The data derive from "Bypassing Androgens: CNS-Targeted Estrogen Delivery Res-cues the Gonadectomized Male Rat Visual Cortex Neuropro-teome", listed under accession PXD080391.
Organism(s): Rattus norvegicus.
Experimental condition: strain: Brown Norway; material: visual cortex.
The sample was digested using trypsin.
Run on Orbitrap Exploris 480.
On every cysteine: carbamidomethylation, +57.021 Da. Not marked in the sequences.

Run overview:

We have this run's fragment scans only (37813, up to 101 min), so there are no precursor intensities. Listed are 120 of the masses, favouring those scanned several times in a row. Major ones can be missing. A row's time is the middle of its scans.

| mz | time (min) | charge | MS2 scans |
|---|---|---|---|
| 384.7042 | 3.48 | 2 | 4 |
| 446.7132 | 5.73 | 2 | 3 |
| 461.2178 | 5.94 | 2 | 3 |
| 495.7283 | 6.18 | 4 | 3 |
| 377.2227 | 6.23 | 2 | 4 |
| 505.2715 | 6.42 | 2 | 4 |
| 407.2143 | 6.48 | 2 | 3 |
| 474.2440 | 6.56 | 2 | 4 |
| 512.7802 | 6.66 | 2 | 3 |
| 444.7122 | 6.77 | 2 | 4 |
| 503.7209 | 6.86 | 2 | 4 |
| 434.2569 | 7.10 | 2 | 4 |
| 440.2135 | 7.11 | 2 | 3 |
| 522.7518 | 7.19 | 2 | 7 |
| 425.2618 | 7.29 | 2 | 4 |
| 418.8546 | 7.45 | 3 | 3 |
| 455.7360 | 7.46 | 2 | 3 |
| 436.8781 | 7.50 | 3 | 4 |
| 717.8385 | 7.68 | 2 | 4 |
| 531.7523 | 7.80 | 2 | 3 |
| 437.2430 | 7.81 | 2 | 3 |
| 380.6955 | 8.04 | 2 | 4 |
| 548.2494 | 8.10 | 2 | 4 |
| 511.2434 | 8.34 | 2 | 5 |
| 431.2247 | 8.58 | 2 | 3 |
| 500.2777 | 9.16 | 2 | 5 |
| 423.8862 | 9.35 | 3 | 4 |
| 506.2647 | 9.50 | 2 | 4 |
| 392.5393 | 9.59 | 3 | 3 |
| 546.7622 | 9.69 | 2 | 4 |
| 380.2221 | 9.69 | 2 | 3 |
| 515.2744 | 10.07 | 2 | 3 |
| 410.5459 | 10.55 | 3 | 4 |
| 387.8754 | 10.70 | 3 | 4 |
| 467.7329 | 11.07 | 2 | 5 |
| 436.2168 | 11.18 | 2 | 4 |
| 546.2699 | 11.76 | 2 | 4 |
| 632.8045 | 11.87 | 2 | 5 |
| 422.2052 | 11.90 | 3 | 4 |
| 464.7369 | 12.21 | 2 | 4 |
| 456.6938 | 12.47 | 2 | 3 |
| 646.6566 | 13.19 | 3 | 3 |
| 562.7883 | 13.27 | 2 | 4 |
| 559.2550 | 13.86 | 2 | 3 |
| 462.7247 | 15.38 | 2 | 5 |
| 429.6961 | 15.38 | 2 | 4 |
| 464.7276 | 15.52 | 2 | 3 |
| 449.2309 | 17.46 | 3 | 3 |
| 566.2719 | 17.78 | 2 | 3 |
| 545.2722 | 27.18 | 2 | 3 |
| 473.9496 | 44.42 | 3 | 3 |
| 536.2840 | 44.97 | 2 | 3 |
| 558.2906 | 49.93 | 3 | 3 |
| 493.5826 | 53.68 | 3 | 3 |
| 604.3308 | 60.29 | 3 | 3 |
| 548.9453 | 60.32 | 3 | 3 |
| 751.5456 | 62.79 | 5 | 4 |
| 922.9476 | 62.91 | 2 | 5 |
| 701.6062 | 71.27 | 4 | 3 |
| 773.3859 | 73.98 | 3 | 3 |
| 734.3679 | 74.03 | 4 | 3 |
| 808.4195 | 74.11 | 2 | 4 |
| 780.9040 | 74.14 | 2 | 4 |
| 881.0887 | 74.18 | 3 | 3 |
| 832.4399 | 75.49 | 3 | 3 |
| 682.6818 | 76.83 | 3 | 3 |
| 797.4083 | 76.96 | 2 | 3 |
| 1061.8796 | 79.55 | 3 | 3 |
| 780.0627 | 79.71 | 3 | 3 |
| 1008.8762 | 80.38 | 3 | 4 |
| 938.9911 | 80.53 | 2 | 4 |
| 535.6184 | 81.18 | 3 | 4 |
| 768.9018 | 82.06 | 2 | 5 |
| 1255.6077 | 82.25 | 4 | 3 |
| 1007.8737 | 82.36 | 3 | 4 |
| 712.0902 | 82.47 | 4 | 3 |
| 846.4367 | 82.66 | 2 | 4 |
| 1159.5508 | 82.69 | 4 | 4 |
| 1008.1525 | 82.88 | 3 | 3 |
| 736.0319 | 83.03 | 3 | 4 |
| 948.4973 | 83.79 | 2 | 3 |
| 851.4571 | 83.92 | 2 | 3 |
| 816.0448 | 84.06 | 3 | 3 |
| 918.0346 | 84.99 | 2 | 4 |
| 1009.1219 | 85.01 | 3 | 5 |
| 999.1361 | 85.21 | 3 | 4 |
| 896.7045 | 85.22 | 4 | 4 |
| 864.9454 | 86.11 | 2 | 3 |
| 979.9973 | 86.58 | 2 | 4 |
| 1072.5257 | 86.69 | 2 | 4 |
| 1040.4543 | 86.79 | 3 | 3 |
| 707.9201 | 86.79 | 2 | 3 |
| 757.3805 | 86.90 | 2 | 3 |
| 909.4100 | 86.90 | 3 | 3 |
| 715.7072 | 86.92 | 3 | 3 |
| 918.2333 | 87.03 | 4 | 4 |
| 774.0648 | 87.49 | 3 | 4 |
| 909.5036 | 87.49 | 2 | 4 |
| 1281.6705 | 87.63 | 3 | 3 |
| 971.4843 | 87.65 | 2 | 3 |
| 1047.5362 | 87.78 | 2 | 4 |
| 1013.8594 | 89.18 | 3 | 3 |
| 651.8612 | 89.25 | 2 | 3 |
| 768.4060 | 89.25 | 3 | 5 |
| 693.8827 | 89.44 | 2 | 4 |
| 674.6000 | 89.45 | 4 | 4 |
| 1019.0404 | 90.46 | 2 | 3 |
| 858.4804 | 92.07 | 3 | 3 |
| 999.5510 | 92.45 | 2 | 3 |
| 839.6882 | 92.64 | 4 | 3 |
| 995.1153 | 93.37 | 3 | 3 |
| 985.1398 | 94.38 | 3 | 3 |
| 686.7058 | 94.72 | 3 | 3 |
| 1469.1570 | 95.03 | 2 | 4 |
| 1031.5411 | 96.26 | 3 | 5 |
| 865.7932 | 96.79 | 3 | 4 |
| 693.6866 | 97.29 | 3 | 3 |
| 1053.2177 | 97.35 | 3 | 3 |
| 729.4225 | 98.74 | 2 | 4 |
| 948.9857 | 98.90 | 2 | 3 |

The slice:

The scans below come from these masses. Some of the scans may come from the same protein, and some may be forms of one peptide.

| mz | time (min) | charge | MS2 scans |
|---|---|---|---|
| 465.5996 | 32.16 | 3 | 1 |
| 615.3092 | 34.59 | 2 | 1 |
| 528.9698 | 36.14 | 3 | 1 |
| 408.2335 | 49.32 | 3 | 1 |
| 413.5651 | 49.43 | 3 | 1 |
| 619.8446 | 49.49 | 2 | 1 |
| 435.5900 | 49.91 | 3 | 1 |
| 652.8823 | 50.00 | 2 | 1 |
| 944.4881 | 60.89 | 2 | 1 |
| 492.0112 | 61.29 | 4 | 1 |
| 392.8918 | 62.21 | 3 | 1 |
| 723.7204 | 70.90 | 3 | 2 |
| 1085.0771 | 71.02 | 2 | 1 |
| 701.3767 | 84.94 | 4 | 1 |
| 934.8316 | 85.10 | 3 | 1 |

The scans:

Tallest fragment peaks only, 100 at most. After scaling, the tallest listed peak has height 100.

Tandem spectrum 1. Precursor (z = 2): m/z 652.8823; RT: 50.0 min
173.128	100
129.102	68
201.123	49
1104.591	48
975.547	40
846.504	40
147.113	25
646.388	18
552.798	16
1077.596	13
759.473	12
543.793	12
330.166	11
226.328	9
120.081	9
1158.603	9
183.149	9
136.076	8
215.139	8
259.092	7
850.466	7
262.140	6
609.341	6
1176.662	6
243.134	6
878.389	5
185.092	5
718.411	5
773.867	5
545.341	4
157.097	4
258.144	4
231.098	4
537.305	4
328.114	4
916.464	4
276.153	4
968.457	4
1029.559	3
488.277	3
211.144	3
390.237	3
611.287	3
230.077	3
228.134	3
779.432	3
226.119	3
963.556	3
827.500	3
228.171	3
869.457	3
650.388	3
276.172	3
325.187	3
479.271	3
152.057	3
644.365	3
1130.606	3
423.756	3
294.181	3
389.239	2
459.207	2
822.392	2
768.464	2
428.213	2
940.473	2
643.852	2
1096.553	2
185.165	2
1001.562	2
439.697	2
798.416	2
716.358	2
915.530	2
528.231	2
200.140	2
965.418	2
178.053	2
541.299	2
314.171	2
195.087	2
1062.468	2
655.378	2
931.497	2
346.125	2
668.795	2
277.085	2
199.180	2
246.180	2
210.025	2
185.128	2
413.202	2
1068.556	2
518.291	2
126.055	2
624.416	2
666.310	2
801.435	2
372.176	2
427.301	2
Peak assignments: {"y1": 147.11, "y2": 262.14, "y3": 390.24, "y4": 537.31, "y5": 650.39, "y6": 779.43, "y7": 850.47, "y8": 963.56, "y9": 1077.60, "y10": 1176.66, "b2": 228.17, "b6": 655.38, "b7": 768.46, "b8": 915.53, "y1-H2O": 129.10, "b2-NH3": 211.14, "b3-NH3": 325.19, "precursor-NH3++": 644.37, "imm F": 120.08}
Top candidate: KVNLAELFKDK
Assignment confidence: strong
Source protein: Peroxiredoxin-5, mitochondrial (Prdx5, Q9R063)
Further peaks fit a co-eluting peptide: SLEESITRLEK/2 at m/z 652.86, with b2 201.12, y2 276.15, b3 330.17, y3 389.24, b4 459.21, y4 545.34, y5 646.39, y6 759.47, y7 846.50, y8 975.55, b9 1029.56, y9 1104.59, b10 1158.60

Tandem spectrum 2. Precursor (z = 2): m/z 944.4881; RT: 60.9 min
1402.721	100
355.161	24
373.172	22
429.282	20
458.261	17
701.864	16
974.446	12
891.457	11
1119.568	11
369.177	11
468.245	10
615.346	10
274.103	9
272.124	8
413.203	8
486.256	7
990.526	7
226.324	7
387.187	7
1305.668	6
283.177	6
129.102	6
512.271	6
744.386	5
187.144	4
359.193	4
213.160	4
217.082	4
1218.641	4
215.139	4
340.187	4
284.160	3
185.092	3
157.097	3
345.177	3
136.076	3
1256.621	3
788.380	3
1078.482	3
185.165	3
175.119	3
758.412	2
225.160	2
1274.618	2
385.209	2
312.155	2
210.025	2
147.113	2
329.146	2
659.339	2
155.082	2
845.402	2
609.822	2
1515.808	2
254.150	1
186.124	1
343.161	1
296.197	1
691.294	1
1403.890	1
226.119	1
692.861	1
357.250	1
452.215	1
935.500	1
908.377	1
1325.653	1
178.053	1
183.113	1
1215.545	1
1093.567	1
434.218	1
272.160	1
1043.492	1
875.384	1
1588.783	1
Peak assignments: {"y1": 147.11, "y4": 429.28, "y6": 615.35, "y7": 744.39, "y8": 891.46, "y9": 990.53, "y10": 1119.57, "y11": 1218.64, "y11++": 609.82, "y12": 1305.67, "y13": 1402.72, "y13++": 701.86, "y14": 1515.81, "y14++": 758.41, "b2": 157.10, "b3": 272.12, "b4": 373.17, "b5": 486.26, "y13-H2O++": 692.86, "b4-H2O": 355.16, "b5-H2O": 468.25, "a2": 129.10, "a4": 345.18, "a5": 458.26, "PG internal": 155.08, "PS internal": 185.09, "GK internal": 186.12, "TI-CO internal": 187.14, "TI internal": 215.14, "DT internal": 217.08, "GDT internal": 274.10, "PGK internal": 283.18, "PSV internal": 284.16, "GDTI internal": 387.19, "PSVE internal": 413.20, "PSVEV internal": 512.27, "PSVEVF internal": 659.34}
Top candidate: VGDTIPSVEVFEGEPGKK
Assignment confidence: very strong
Source protein: Peroxiredoxin-5, mitochondrial (Prdx5, Q9R063)

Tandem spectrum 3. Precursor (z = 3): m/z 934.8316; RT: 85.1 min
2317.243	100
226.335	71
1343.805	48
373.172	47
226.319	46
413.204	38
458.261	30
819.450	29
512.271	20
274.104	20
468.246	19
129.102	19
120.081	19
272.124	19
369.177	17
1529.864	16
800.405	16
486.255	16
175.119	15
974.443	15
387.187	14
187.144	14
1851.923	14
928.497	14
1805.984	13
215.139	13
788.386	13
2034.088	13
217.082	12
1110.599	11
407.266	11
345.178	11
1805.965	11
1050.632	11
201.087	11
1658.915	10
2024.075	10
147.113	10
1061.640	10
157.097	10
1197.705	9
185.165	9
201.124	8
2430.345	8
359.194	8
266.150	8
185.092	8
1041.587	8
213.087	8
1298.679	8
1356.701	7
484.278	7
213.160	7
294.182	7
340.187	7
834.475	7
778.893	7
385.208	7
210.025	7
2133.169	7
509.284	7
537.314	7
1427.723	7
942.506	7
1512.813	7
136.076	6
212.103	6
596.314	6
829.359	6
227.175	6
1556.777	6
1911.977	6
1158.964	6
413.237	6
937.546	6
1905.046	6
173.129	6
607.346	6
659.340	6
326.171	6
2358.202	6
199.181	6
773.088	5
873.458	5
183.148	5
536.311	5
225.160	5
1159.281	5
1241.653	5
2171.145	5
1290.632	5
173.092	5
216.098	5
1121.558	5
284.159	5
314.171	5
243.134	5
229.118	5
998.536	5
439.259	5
Relative to scan 2, the neutral mass is about 914.51 Da heavier. The peaks in common include that scan's b2, b3, b4, b5 and y1. Moved by the same mass: that scan's y4 to 1343.81 (y12 here), y6 to 1529.86 (y14 here), y7 to 1658.92 (y15 here), y8 to 1805.98 (y16 here), y9 to 1905.05 (y17 here).
Peak assignments: {"y1": 147.11, "y2": 294.18, "y3": 407.27, "y4": 536.31, "y5": 607.35, "y7": 834.48, "y9": 1061.64, "y12": 1343.81, "y14": 1529.86, "y15": 1658.92, "y16": 1805.98, "y17": 1905.05, "y18": 2034.09, "y19": 2133.17, "y20++": 1110.60, "y21": 2317.24, "y22": 2430.35, "b2": 157.10, "b3": 272.12, "b4": 373.17, "b5": 486.26, "b5-H2O": 468.25, "a2": 129.10, "a4": 345.18, "a5": 458.26, "AE-CO internal": 173.09, "PS internal": 185.09, "TI-CO internal": 187.14, "AE internal": 201.09, "VE-CO internal": 201.12, "TI internal": 215.14, "DT internal": 217.08, "VE internal": 229.12, "EL internal": 243.13, "PSV-H2O internal": 266.15, "GDT internal": 274.10, "PSV internal": 284.16, "LAE internal": 314.17, "GDTI internal": 387.19, "PSVE internal": 413.20, "PSVEV internal": 512.27, "PSVEVF internal": 659.34, "imm F": 120.08}
Top candidate: VGDTIPSVEVFEGEPGKKVNLAELFK
Assignment confidence: very strong
Source protein: Peroxiredoxin-5, mitochondrial (Prdx5, Q9R063)

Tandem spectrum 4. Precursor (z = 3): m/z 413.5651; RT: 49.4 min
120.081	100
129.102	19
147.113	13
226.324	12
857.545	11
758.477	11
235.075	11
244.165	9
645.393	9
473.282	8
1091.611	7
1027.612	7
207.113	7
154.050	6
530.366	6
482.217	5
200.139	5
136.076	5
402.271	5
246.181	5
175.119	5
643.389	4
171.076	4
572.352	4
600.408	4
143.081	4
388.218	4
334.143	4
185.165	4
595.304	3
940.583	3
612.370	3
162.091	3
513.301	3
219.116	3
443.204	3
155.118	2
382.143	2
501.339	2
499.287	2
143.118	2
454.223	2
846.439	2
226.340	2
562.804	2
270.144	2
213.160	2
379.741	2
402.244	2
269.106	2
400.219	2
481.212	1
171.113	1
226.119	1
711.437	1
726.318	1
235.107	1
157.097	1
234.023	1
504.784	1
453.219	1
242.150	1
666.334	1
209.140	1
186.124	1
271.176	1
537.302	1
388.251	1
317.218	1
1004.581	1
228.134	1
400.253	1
Peak assignments: {"y1": 147.11, "y2": 246.18, "y4": 402.27, "y5": 530.37, "y6": 645.39, "y7": 758.48, "y7++": 379.74, "y8": 857.55, "y9": 1004.58, "y10": 1091.61, "b2": 235.11, "b3": 382.14, "b4": 481.21, "y1-H2O": 129.10, "y9-CH4SO": 940.58, "y10-CH4SO": 1027.61, "y10-H2O++": 537.30, "a2": 207.11, "a4": 453.22, "GV internal": 157.10, "VI-CO internal": 185.17, "KG internal": 186.12, "VI internal": 213.16, "SM[Oxidation] internal": 235.08, "SM[Oxidation]V internal": 334.14, "DKGV internal": 400.22, "imm F": 120.08}
Top candidate: FSM[Oxidation]VIDKGVVK
Assignment confidence: very strong
Source protein: Peroxiredoxin-5, mitochondrial (Prdx5, Q9R063)

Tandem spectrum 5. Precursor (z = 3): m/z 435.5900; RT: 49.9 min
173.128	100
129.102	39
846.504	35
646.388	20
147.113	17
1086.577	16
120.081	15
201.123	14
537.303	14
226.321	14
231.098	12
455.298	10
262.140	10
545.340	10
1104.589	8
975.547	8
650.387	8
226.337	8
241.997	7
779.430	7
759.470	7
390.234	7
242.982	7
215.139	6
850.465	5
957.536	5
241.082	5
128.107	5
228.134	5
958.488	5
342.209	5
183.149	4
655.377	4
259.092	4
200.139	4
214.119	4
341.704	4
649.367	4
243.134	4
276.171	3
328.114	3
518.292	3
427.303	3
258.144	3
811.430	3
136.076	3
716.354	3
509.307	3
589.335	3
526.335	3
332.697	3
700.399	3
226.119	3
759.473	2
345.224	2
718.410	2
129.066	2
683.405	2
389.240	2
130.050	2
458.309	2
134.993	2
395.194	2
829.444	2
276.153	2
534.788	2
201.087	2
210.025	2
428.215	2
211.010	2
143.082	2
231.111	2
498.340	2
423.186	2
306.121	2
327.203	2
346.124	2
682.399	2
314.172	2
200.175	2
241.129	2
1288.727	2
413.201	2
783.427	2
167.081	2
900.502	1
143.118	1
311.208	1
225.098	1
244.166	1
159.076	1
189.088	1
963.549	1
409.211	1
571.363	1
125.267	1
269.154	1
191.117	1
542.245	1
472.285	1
Same neutral mass as scan 1, in a different charge state and at about the same time. Shared peaks include scan 1's y1, y2, y3, y4, y5, y6, y7 and y8.
Peak assignments: {"y1": 147.11, "y2": 262.14, "y3": 390.23, "y4": 537.30, "y4++": 269.15, "y5": 650.39, "y6": 779.43, "y7": 850.47, "y8": 963.55, "b4": 455.30, "b5": 526.34, "b6": 655.38, "y1-H2O": 129.10, "b5-NH3": 509.31, "a2": 200.18, "a4": 427.30, "a5": 498.34, "imm F": 120.08}
Top candidate: KVNLAELFKDK
Assignment confidence: very strong
Source protein: Peroxiredoxin-5, mitochondrial (Prdx5, Q9R063)
Further peaks fit a co-eluting peptide: SLEESITRLEK/3 at m/z 435.57, with b2 201.12, y2 276.15, y3 389.24, y4 545.34, y5 646.39, y6 759.47, y7 846.50, y8 975.55, y9 1104.59

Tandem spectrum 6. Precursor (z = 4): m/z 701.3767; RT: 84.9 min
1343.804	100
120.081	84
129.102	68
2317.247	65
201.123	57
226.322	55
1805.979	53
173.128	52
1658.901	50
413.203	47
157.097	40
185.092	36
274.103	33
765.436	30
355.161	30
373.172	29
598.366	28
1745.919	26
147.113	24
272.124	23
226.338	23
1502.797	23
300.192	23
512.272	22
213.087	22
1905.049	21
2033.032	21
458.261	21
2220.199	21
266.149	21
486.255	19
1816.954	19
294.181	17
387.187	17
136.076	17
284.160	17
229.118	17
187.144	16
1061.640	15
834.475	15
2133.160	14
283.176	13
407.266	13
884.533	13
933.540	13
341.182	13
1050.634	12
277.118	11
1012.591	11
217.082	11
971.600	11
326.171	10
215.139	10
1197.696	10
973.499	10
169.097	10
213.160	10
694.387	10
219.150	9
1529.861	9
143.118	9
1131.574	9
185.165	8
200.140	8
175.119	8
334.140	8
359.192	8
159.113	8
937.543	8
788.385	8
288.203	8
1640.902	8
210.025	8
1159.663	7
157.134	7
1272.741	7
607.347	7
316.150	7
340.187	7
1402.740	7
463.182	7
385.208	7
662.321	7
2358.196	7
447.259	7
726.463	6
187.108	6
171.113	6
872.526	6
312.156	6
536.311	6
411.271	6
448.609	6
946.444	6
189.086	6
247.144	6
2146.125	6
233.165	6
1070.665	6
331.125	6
Same neutral mass as scan 3, in a different charge state and at about the same time. The peaks in common include that scan's y9, y12, y14, y15, y16, y17, y19 and y21.
Peak assignments: {"y1": 147.11, "y2": 294.18, "y3": 407.27, "y4": 536.31, "y5": 607.35, "y7": 834.48, "y8": 933.54, "y9": 1061.64, "y12": 1343.80, "y12+++": 448.61, "y14": 1529.86, "y14++": 765.44, "y15": 1658.90, "y16": 1805.98, "y17": 1905.05, "y19": 2133.16, "y20": 2220.20, "y21": 2317.25, "b2": 157.10, "b3": 272.12, "b4": 373.17, "b5": 486.26, "y15-H2O": 1640.90, "b4-H2O": 355.16, "a2": 129.10, "a5": 458.26, "SV-CO internal": 159.11, "SV-H2O internal": 169.10, "PS internal": 185.09, "SV internal": 187.11, "TI-CO internal": 187.14, "DT-CO internal": 189.09, "VE-CO internal": 201.12, "TI internal": 215.14, "DT internal": 217.08, "VF-CO internal": 219.15, "VE internal": 229.12, "VF internal": 247.14, "PSV-H2O internal": 266.15, "GDT internal": 274.10, "FE internal": 277.12, "PGK internal": 283.18, "PSV internal": 284.16, "SVE internal": 316.15, "FEG internal": 334.14, "GDTI internal": 387.19, "PGKK internal": 411.27, "PSVE internal": 413.20, "FEGE internal": 463.18, "PSVEV internal": 512.27, "imm F": 120.08}
Top candidate: VGDTIPSVEVFEGEPGKKVNLAELFK
Assignment confidence: very strong
Source protein: Peroxiredoxin-5, mitochondrial (Prdx5, Q9R063)

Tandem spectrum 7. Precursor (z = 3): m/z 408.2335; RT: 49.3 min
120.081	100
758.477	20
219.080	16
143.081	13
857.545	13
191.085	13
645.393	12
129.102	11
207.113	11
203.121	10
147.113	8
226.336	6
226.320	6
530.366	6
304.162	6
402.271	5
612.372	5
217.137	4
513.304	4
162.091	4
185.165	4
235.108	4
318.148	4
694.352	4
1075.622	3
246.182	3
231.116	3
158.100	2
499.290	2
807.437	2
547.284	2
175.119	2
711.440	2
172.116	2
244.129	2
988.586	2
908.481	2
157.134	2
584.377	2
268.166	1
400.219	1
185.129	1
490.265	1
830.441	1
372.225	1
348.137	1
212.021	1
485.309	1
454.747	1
Relative to scan 4, the neutral mass is about 15.99 Da lighter. Recurring here: that scan's b2, y1, y2, y4, y5, y6, y7 and y8. Moved by the same mass: scan 4's y9 to 988.59, y10 to 1075.62.
Peak assignments: {"y1": 147.11, "y2": 246.18, "y4": 402.27, "y5": 530.37, "y6": 645.39, "y7": 758.48, "y8": 857.55, "y9": 988.59, "y10": 1075.62, "b2": 235.11, "y1-H2O": 129.10, "b3-H2O": 348.14, "a2": 207.11, "SM-CO internal": 191.09, "MV-CO internal": 203.12, "SM internal": 219.08, "MV internal": 231.12, "DK internal": 244.13, "SMV internal": 318.15, "DKGV internal": 400.22, "imm F": 120.08}
Top candidate: FSMVIDKGVVK
Assignment confidence: very strong
Source protein: Peroxiredoxin-5, mitochondrial (Prdx5, Q9R063)
Further peaks fit a co-eluting peptide: MLATLFKDER/3 at m/z 408.55, with y1 175.12, y2 304.16, y4 547.28, y5 694.35, y6 807.44, y7 908.48

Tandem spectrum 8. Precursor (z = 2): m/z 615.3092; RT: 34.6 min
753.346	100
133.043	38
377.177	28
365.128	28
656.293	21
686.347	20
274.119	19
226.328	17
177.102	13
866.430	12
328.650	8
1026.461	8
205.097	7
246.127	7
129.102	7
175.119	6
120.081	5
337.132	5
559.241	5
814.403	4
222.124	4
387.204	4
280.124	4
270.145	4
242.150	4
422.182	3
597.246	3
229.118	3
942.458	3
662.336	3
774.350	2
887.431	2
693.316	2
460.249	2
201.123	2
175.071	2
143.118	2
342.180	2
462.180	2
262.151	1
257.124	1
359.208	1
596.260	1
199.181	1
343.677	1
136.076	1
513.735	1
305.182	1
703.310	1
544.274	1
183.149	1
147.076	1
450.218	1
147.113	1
Peak assignments: {"y1": 175.12, "y4": 460.25, "y6": 686.35, "y6++": 343.68, "y7": 814.40, "y8": 942.46, "b2": 175.07, "b5": 544.27, "b3-H2O": 270.15, "b7-NH3": 753.35, "a2": 147.08}
Top candidate: SSLQQPEGIDR
Assignment confidence: very strong
Source protein: Phosphodiesterase (Pde1a, A0A8I5Y792)

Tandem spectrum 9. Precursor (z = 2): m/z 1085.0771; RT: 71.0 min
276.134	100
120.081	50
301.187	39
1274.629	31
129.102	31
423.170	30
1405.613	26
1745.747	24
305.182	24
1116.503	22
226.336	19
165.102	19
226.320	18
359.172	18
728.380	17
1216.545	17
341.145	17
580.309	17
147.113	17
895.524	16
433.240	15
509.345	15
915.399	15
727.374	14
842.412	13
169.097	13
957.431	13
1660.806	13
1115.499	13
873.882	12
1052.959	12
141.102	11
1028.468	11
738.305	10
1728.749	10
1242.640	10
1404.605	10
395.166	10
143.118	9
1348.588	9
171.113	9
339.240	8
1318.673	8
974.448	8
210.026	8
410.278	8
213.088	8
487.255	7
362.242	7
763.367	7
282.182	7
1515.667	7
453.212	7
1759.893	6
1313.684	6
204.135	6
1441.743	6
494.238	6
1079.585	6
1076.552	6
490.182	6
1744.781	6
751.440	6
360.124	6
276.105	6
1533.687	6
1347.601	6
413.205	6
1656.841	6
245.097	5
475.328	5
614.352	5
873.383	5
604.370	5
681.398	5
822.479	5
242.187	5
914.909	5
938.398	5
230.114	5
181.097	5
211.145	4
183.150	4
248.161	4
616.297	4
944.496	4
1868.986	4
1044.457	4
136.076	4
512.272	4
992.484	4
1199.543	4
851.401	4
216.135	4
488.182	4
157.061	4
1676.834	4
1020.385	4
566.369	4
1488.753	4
Peak assignments: {"y1": 147.11, "y2": 204.14, "y3": 301.19, "y5": 487.26, "y6": 616.30, "y7": 763.37, "y12": 1274.63, "y14": 1488.75, "y16": 1660.81, "y17": 1759.89, "y18++": 944.50, "b2": 169.10, "b3": 282.18, "b4": 410.28, "b5": 509.35, "b6": 566.37, "b7": 681.40, "b9": 895.52, "b18": 1868.99, "y1-H2O": 129.10, "y4-NH3": 413.21, "y9-NH3": 974.45, "a2": 141.10, "precursor-NH3++": 1076.55, "PIK internal": 339.24, "GEPG internal": 341.15, "PSVEV internal": 512.27, "imm F": 120.08}
Top candidate: APIKVGDTIPSVEVFEGEPGK
Assignment confidence: very strong
Source protein: Peroxiredoxin-5, mitochondrial (Prdx5, Q9R063)

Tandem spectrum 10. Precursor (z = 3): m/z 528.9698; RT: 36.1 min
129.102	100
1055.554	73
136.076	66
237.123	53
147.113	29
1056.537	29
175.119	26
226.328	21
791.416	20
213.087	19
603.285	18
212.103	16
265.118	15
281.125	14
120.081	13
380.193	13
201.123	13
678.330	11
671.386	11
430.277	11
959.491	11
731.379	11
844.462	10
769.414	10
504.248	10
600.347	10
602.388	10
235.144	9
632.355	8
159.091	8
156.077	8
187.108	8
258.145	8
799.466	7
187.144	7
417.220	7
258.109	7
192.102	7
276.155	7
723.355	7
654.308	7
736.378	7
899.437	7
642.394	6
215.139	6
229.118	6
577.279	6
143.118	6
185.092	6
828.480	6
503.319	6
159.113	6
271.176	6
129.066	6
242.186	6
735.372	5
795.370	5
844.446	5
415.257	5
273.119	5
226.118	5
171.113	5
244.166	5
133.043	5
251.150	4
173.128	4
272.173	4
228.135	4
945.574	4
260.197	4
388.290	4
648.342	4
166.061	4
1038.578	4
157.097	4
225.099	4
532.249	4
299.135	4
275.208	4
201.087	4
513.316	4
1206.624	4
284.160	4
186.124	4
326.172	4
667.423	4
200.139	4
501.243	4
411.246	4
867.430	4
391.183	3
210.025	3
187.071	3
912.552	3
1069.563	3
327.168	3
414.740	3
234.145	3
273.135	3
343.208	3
Peak assignments: {"y1": 147.11, "y2": 275.21, "y3": 388.29, "y4": 503.32, "y5": 602.39, "y1-H2O": 129.10, "b6-NH3": 654.31, "b6-H2O++": 327.17}
Top candidate: QLEKGDVNVVDLKK
Assignment confidence: strong
Source protein: Phosphodiesterase (Pde1a, A0A8I5Y792)

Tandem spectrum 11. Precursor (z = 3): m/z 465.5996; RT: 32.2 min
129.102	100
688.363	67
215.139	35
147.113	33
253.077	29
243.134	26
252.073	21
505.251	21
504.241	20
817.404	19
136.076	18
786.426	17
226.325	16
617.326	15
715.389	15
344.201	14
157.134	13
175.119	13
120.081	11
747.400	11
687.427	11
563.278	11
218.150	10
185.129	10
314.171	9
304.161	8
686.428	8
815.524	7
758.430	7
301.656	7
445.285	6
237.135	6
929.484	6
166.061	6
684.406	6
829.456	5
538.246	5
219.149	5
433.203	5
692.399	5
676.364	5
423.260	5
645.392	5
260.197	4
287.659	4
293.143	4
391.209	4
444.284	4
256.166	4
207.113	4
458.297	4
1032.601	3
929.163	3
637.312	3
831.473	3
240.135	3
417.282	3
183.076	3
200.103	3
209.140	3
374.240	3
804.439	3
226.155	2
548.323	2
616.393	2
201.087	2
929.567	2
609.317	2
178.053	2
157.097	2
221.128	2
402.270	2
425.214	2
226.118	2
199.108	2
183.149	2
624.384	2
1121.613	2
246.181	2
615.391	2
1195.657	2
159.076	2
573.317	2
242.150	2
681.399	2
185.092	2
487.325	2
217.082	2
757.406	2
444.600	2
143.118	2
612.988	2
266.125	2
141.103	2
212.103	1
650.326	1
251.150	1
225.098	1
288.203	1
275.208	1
Relative to scan 4, this peptide measures about 156.10 Da heavier. The peaks in common include that scan's y1, y2, y4 and y6. Shifted by that mass: that scan's b2 to 391.21 (b3 here), b3 to 538.25 (b4 here), b4 to 637.31 (b5 here).
Peak assignments: {"y1": 147.11, "y2": 246.18, "y4": 402.27, "y6": 645.39, "b3": 391.21, "b4": 538.25, "b5": 637.31, "y1-H2O": 129.10, "b5-CH4SO": 573.32, "a5": 609.32, "imm F": 120.08}
Top candidate: RFSM[Oxidation]VIDKGVVK
Assignment confidence: strong
Source protein: Peroxiredoxin-5, mitochondrial (Prdx5, Q9R063)
Further peaks fit a co-eluting peptide: LEALAEER/2 at m/z 465.75, with y1 175.12, b2 243.13, y2 304.16, b3 314.17, y3 433.20, y4 504.24, y5 617.33, y6 688.36, y7 817.40

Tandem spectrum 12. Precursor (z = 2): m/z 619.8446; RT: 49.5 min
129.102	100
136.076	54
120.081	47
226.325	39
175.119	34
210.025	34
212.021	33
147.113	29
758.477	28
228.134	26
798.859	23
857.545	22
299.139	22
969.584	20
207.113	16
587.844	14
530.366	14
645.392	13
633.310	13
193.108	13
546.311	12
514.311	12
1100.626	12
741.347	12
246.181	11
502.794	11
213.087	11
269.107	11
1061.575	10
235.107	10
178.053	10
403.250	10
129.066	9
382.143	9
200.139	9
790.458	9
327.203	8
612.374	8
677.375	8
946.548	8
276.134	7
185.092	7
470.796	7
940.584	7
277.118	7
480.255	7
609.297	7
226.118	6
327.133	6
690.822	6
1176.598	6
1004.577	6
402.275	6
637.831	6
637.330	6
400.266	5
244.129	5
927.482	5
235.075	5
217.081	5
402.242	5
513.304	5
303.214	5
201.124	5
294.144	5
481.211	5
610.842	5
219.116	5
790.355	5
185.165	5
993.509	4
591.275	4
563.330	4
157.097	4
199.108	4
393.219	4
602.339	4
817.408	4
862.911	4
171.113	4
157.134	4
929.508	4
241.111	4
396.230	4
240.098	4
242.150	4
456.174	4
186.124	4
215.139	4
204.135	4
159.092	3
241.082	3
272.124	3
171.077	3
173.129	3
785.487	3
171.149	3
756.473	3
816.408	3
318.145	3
The same neutral mass as scan 4, at another charge and at about the same time. Shared peaks include that scan's y1, y2, y4, y5, y6, y7, y8 and y9.
Peak assignments: {"y1": 147.11, "y2": 246.18, "y4": 402.28, "y5": 530.37, "y6": 645.39, "y7": 758.48, "y8": 857.55, "y9": 1004.58, "y9++": 502.79, "y10++": 546.31, "b2": 235.11, "b3": 382.14, "b4": 481.21, "b9": 993.51, "y1-H2O": 129.10, "y9-CH4SO": 940.58, "y9-CH4SO++": 470.80, "y10-CH4SO++": 514.31, "b3-CH4SO": 318.15, "b9-CH4SO": 929.51, "a2": 207.11, "precursor-CH4SO++": 587.84, "precursor-H2O++": 610.84, "imm F": 120.08}
Top candidate: FSM[Oxidation]VIDKGVVK
Assignment confidence: very strong
Source protein: Peroxiredoxin-5, mitochondrial (Prdx5, Q9R063)

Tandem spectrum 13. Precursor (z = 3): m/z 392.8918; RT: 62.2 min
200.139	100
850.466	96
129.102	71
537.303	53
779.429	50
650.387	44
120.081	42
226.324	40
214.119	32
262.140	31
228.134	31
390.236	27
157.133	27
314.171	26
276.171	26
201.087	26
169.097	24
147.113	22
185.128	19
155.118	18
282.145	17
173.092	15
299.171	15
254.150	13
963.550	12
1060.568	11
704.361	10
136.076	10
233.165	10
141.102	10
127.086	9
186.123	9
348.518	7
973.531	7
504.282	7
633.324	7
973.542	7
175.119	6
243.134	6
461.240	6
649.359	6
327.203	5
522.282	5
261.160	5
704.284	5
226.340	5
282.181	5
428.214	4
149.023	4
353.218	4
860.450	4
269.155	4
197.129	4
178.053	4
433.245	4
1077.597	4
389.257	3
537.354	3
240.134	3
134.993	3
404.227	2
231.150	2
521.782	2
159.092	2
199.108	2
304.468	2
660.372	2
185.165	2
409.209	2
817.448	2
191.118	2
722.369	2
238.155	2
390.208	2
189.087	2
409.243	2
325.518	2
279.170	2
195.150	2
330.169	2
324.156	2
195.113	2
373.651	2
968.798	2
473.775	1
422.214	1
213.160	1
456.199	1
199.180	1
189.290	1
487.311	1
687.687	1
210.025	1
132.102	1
Against scan 5, the neutral mass is about 128.09 Da lighter. Shared peaks include that scan's y2, y3, y4, y4++, y5, y6, y7 and y8. Shifted by that mass: that scan's b4 to 327.20 (b3 here).
Peak assignments: {"y1": 147.11, "y2": 262.14, "y3": 390.24, "y4": 537.30, "y4++": 269.16, "y5": 650.39, "y6": 779.43, "y7": 850.47, "y8": 963.55, "y9": 1077.60, "b2": 214.12, "b3": 327.20, "y1-H2O": 129.10, "y9-NH3": 1060.57, "a2": 186.12, "NLA internal": 299.17, "LAE internal": 314.17, "LFK internal": 389.26, "NLAE internal": 428.21, "AELF internal": 461.24, "LFKD internal": 504.28, "imm F": 120.08}
Top candidate: VNLAELFKDK
Assignment confidence: very strong
Source protein: Peroxiredoxin-5, mitochondrial (Prdx5, Q9R063)

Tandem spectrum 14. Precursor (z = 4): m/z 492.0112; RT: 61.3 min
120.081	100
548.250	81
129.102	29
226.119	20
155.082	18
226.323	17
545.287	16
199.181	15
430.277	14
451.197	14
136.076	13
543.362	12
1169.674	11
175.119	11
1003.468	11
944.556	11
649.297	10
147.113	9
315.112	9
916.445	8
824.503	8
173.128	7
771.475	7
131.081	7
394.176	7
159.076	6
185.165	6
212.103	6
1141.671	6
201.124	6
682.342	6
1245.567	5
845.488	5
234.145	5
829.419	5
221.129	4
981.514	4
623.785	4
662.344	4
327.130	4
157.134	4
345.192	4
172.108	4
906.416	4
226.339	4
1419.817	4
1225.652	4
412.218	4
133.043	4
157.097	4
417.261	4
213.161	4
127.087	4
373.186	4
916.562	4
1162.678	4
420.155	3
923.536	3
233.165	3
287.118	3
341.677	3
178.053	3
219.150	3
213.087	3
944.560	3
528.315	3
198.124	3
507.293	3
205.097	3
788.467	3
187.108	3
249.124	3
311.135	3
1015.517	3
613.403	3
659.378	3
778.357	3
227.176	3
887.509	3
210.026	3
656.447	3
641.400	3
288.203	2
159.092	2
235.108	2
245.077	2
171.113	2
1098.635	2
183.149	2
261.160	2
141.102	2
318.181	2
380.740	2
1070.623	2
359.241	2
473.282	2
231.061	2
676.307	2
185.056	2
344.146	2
Peak assignments: {"y1": 147.11, "y2": 234.15, "y3": 394.18, "y4": 451.20, "y5": 548.25, "y6": 649.30, "b5": 528.32, "b6": 641.40, "b7": 788.47, "b8": 845.49, "b9": 944.56, "b11": 1098.64, "b12": 1169.67, "y1-H2O": 129.10, "y7-H2O": 778.36, "y9-H2O": 906.42, "y10-H2O": 1003.47, "b2-H2O": 226.12, "b4-NH3": 412.22, "a6": 613.40, "a9": 916.56, "a12": 1141.67, "PG-CO internal": 127.09, "PG internal": 155.08, "GV internal": 157.10, "VL-CO internal": 185.17, "FG internal": 205.10, "VL internal": 213.16, "FT-CO internal": 221.13, "LF-CO internal": 233.17, "FT internal": 249.12, "LF internal": 261.16, "PGC internal": 315.11, "LFG internal": 318.18, "PGAF internal": 373.19, "imm F": 120.08, "imm C(cam)": 133.04}
Top candidate: DKKGVLFGVPGAFTPGCSK
Assignment confidence: very strong
Source protein: Peroxiredoxin-5, mitochondrial (Prdx5, Q9R063)

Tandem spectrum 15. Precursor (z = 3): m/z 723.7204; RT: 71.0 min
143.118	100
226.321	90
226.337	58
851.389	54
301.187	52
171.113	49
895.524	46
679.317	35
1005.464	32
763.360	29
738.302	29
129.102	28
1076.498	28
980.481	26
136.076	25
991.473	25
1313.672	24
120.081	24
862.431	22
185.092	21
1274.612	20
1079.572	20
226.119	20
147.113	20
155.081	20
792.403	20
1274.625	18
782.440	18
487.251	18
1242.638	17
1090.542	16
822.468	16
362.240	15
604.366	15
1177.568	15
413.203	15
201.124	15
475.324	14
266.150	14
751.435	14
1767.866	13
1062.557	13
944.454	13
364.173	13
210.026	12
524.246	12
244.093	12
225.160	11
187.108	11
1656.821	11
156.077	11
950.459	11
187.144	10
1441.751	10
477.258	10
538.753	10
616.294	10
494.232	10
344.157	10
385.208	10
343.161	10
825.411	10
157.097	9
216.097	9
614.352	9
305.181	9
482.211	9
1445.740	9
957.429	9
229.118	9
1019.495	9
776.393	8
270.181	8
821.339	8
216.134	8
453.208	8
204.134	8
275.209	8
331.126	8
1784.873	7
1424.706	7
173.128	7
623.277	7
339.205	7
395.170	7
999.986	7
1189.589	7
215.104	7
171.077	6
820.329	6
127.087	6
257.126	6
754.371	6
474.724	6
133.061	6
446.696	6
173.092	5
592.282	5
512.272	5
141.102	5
The same neutral mass as scan 9, at another charge and at about the same time. Shared peaks include that scan's b9, y1, y2, y3, y5, y6, y7 and y12.
Peak assignments: {"y1": 147.11, "y2": 204.13, "y3": 301.19, "y5": 487.25, "y6": 616.29, "y7": 763.36, "y8": 862.43, "y9": 991.47, "y10": 1090.54, "y11": 1177.57, "y12": 1274.63, "b8": 782.44, "b9": 895.52, "y1-H2O": 129.10, "y2-NH3": 187.11, "y4-NH3": 413.20, "a2": 141.10, "PSVEV internal": 512.27, "imm F": 120.08}
Top candidate: APIKVGDTIPSVEVFEGEPGK
Assignment confidence: very strong
Source protein: Peroxiredoxin-5, mitochondrial (Prdx5, Q9R063)

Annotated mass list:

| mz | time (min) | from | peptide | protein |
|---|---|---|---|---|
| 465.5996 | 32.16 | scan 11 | RFSM[Oxidation]VIDKGVVK | Prdx5 |
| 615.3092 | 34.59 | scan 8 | SSLQQPEGIDR | Pde1a |
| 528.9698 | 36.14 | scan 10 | QLEKGDVNVVDLKK | Pde1a |
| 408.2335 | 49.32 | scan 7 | FSMVIDKGVVK | Prdx5 |
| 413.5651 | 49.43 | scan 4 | FSM[Oxidation]VIDKGVVK | Prdx5 |
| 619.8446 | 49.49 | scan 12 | FSM[Oxidation]VIDKGVVK | Prdx5 |
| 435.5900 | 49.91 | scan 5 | KVNLAELFKDK | Prdx5 |
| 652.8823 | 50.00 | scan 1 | KVNLAELFKDK | Prdx5 |
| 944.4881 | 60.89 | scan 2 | VGDTIPSVEVFEGEPGKK | Prdx5 |
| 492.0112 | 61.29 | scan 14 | DKKGVLFGVPGAFTPGCSK | Prdx5 |
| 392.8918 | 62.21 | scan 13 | VNLAELFKDK | Prdx5 |
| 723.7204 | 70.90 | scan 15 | APIKVGDTIPSVEVFEGEPGK | Prdx5 |
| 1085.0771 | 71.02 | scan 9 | APIKVGDTIPSVEVFEGEPGK | Prdx5 |
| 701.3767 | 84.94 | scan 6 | VGDTIPSVEVFEGEPGKKVNLAELFK | Prdx5 |
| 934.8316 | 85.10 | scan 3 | VGDTIPSVEVFEGEPGKKVNLAELFK | Prdx5 |

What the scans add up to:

- Scans 1, 2, 3, 4, 5, 6, 7, 9, 11, 12, 13, 14 and 15: 8 peptides of Peroxiredoxin-5, mitochondrial (Prdx5, Q9R063). These scans cover residues 53-101 and 179-190 of its 213 residues.
- Scans 8 and 10: 2 peptides of Phosphodiesterase (Pde1a, A0A8I5Y792). These scans cover residues 64-77 and 367-377 of its 565 residues.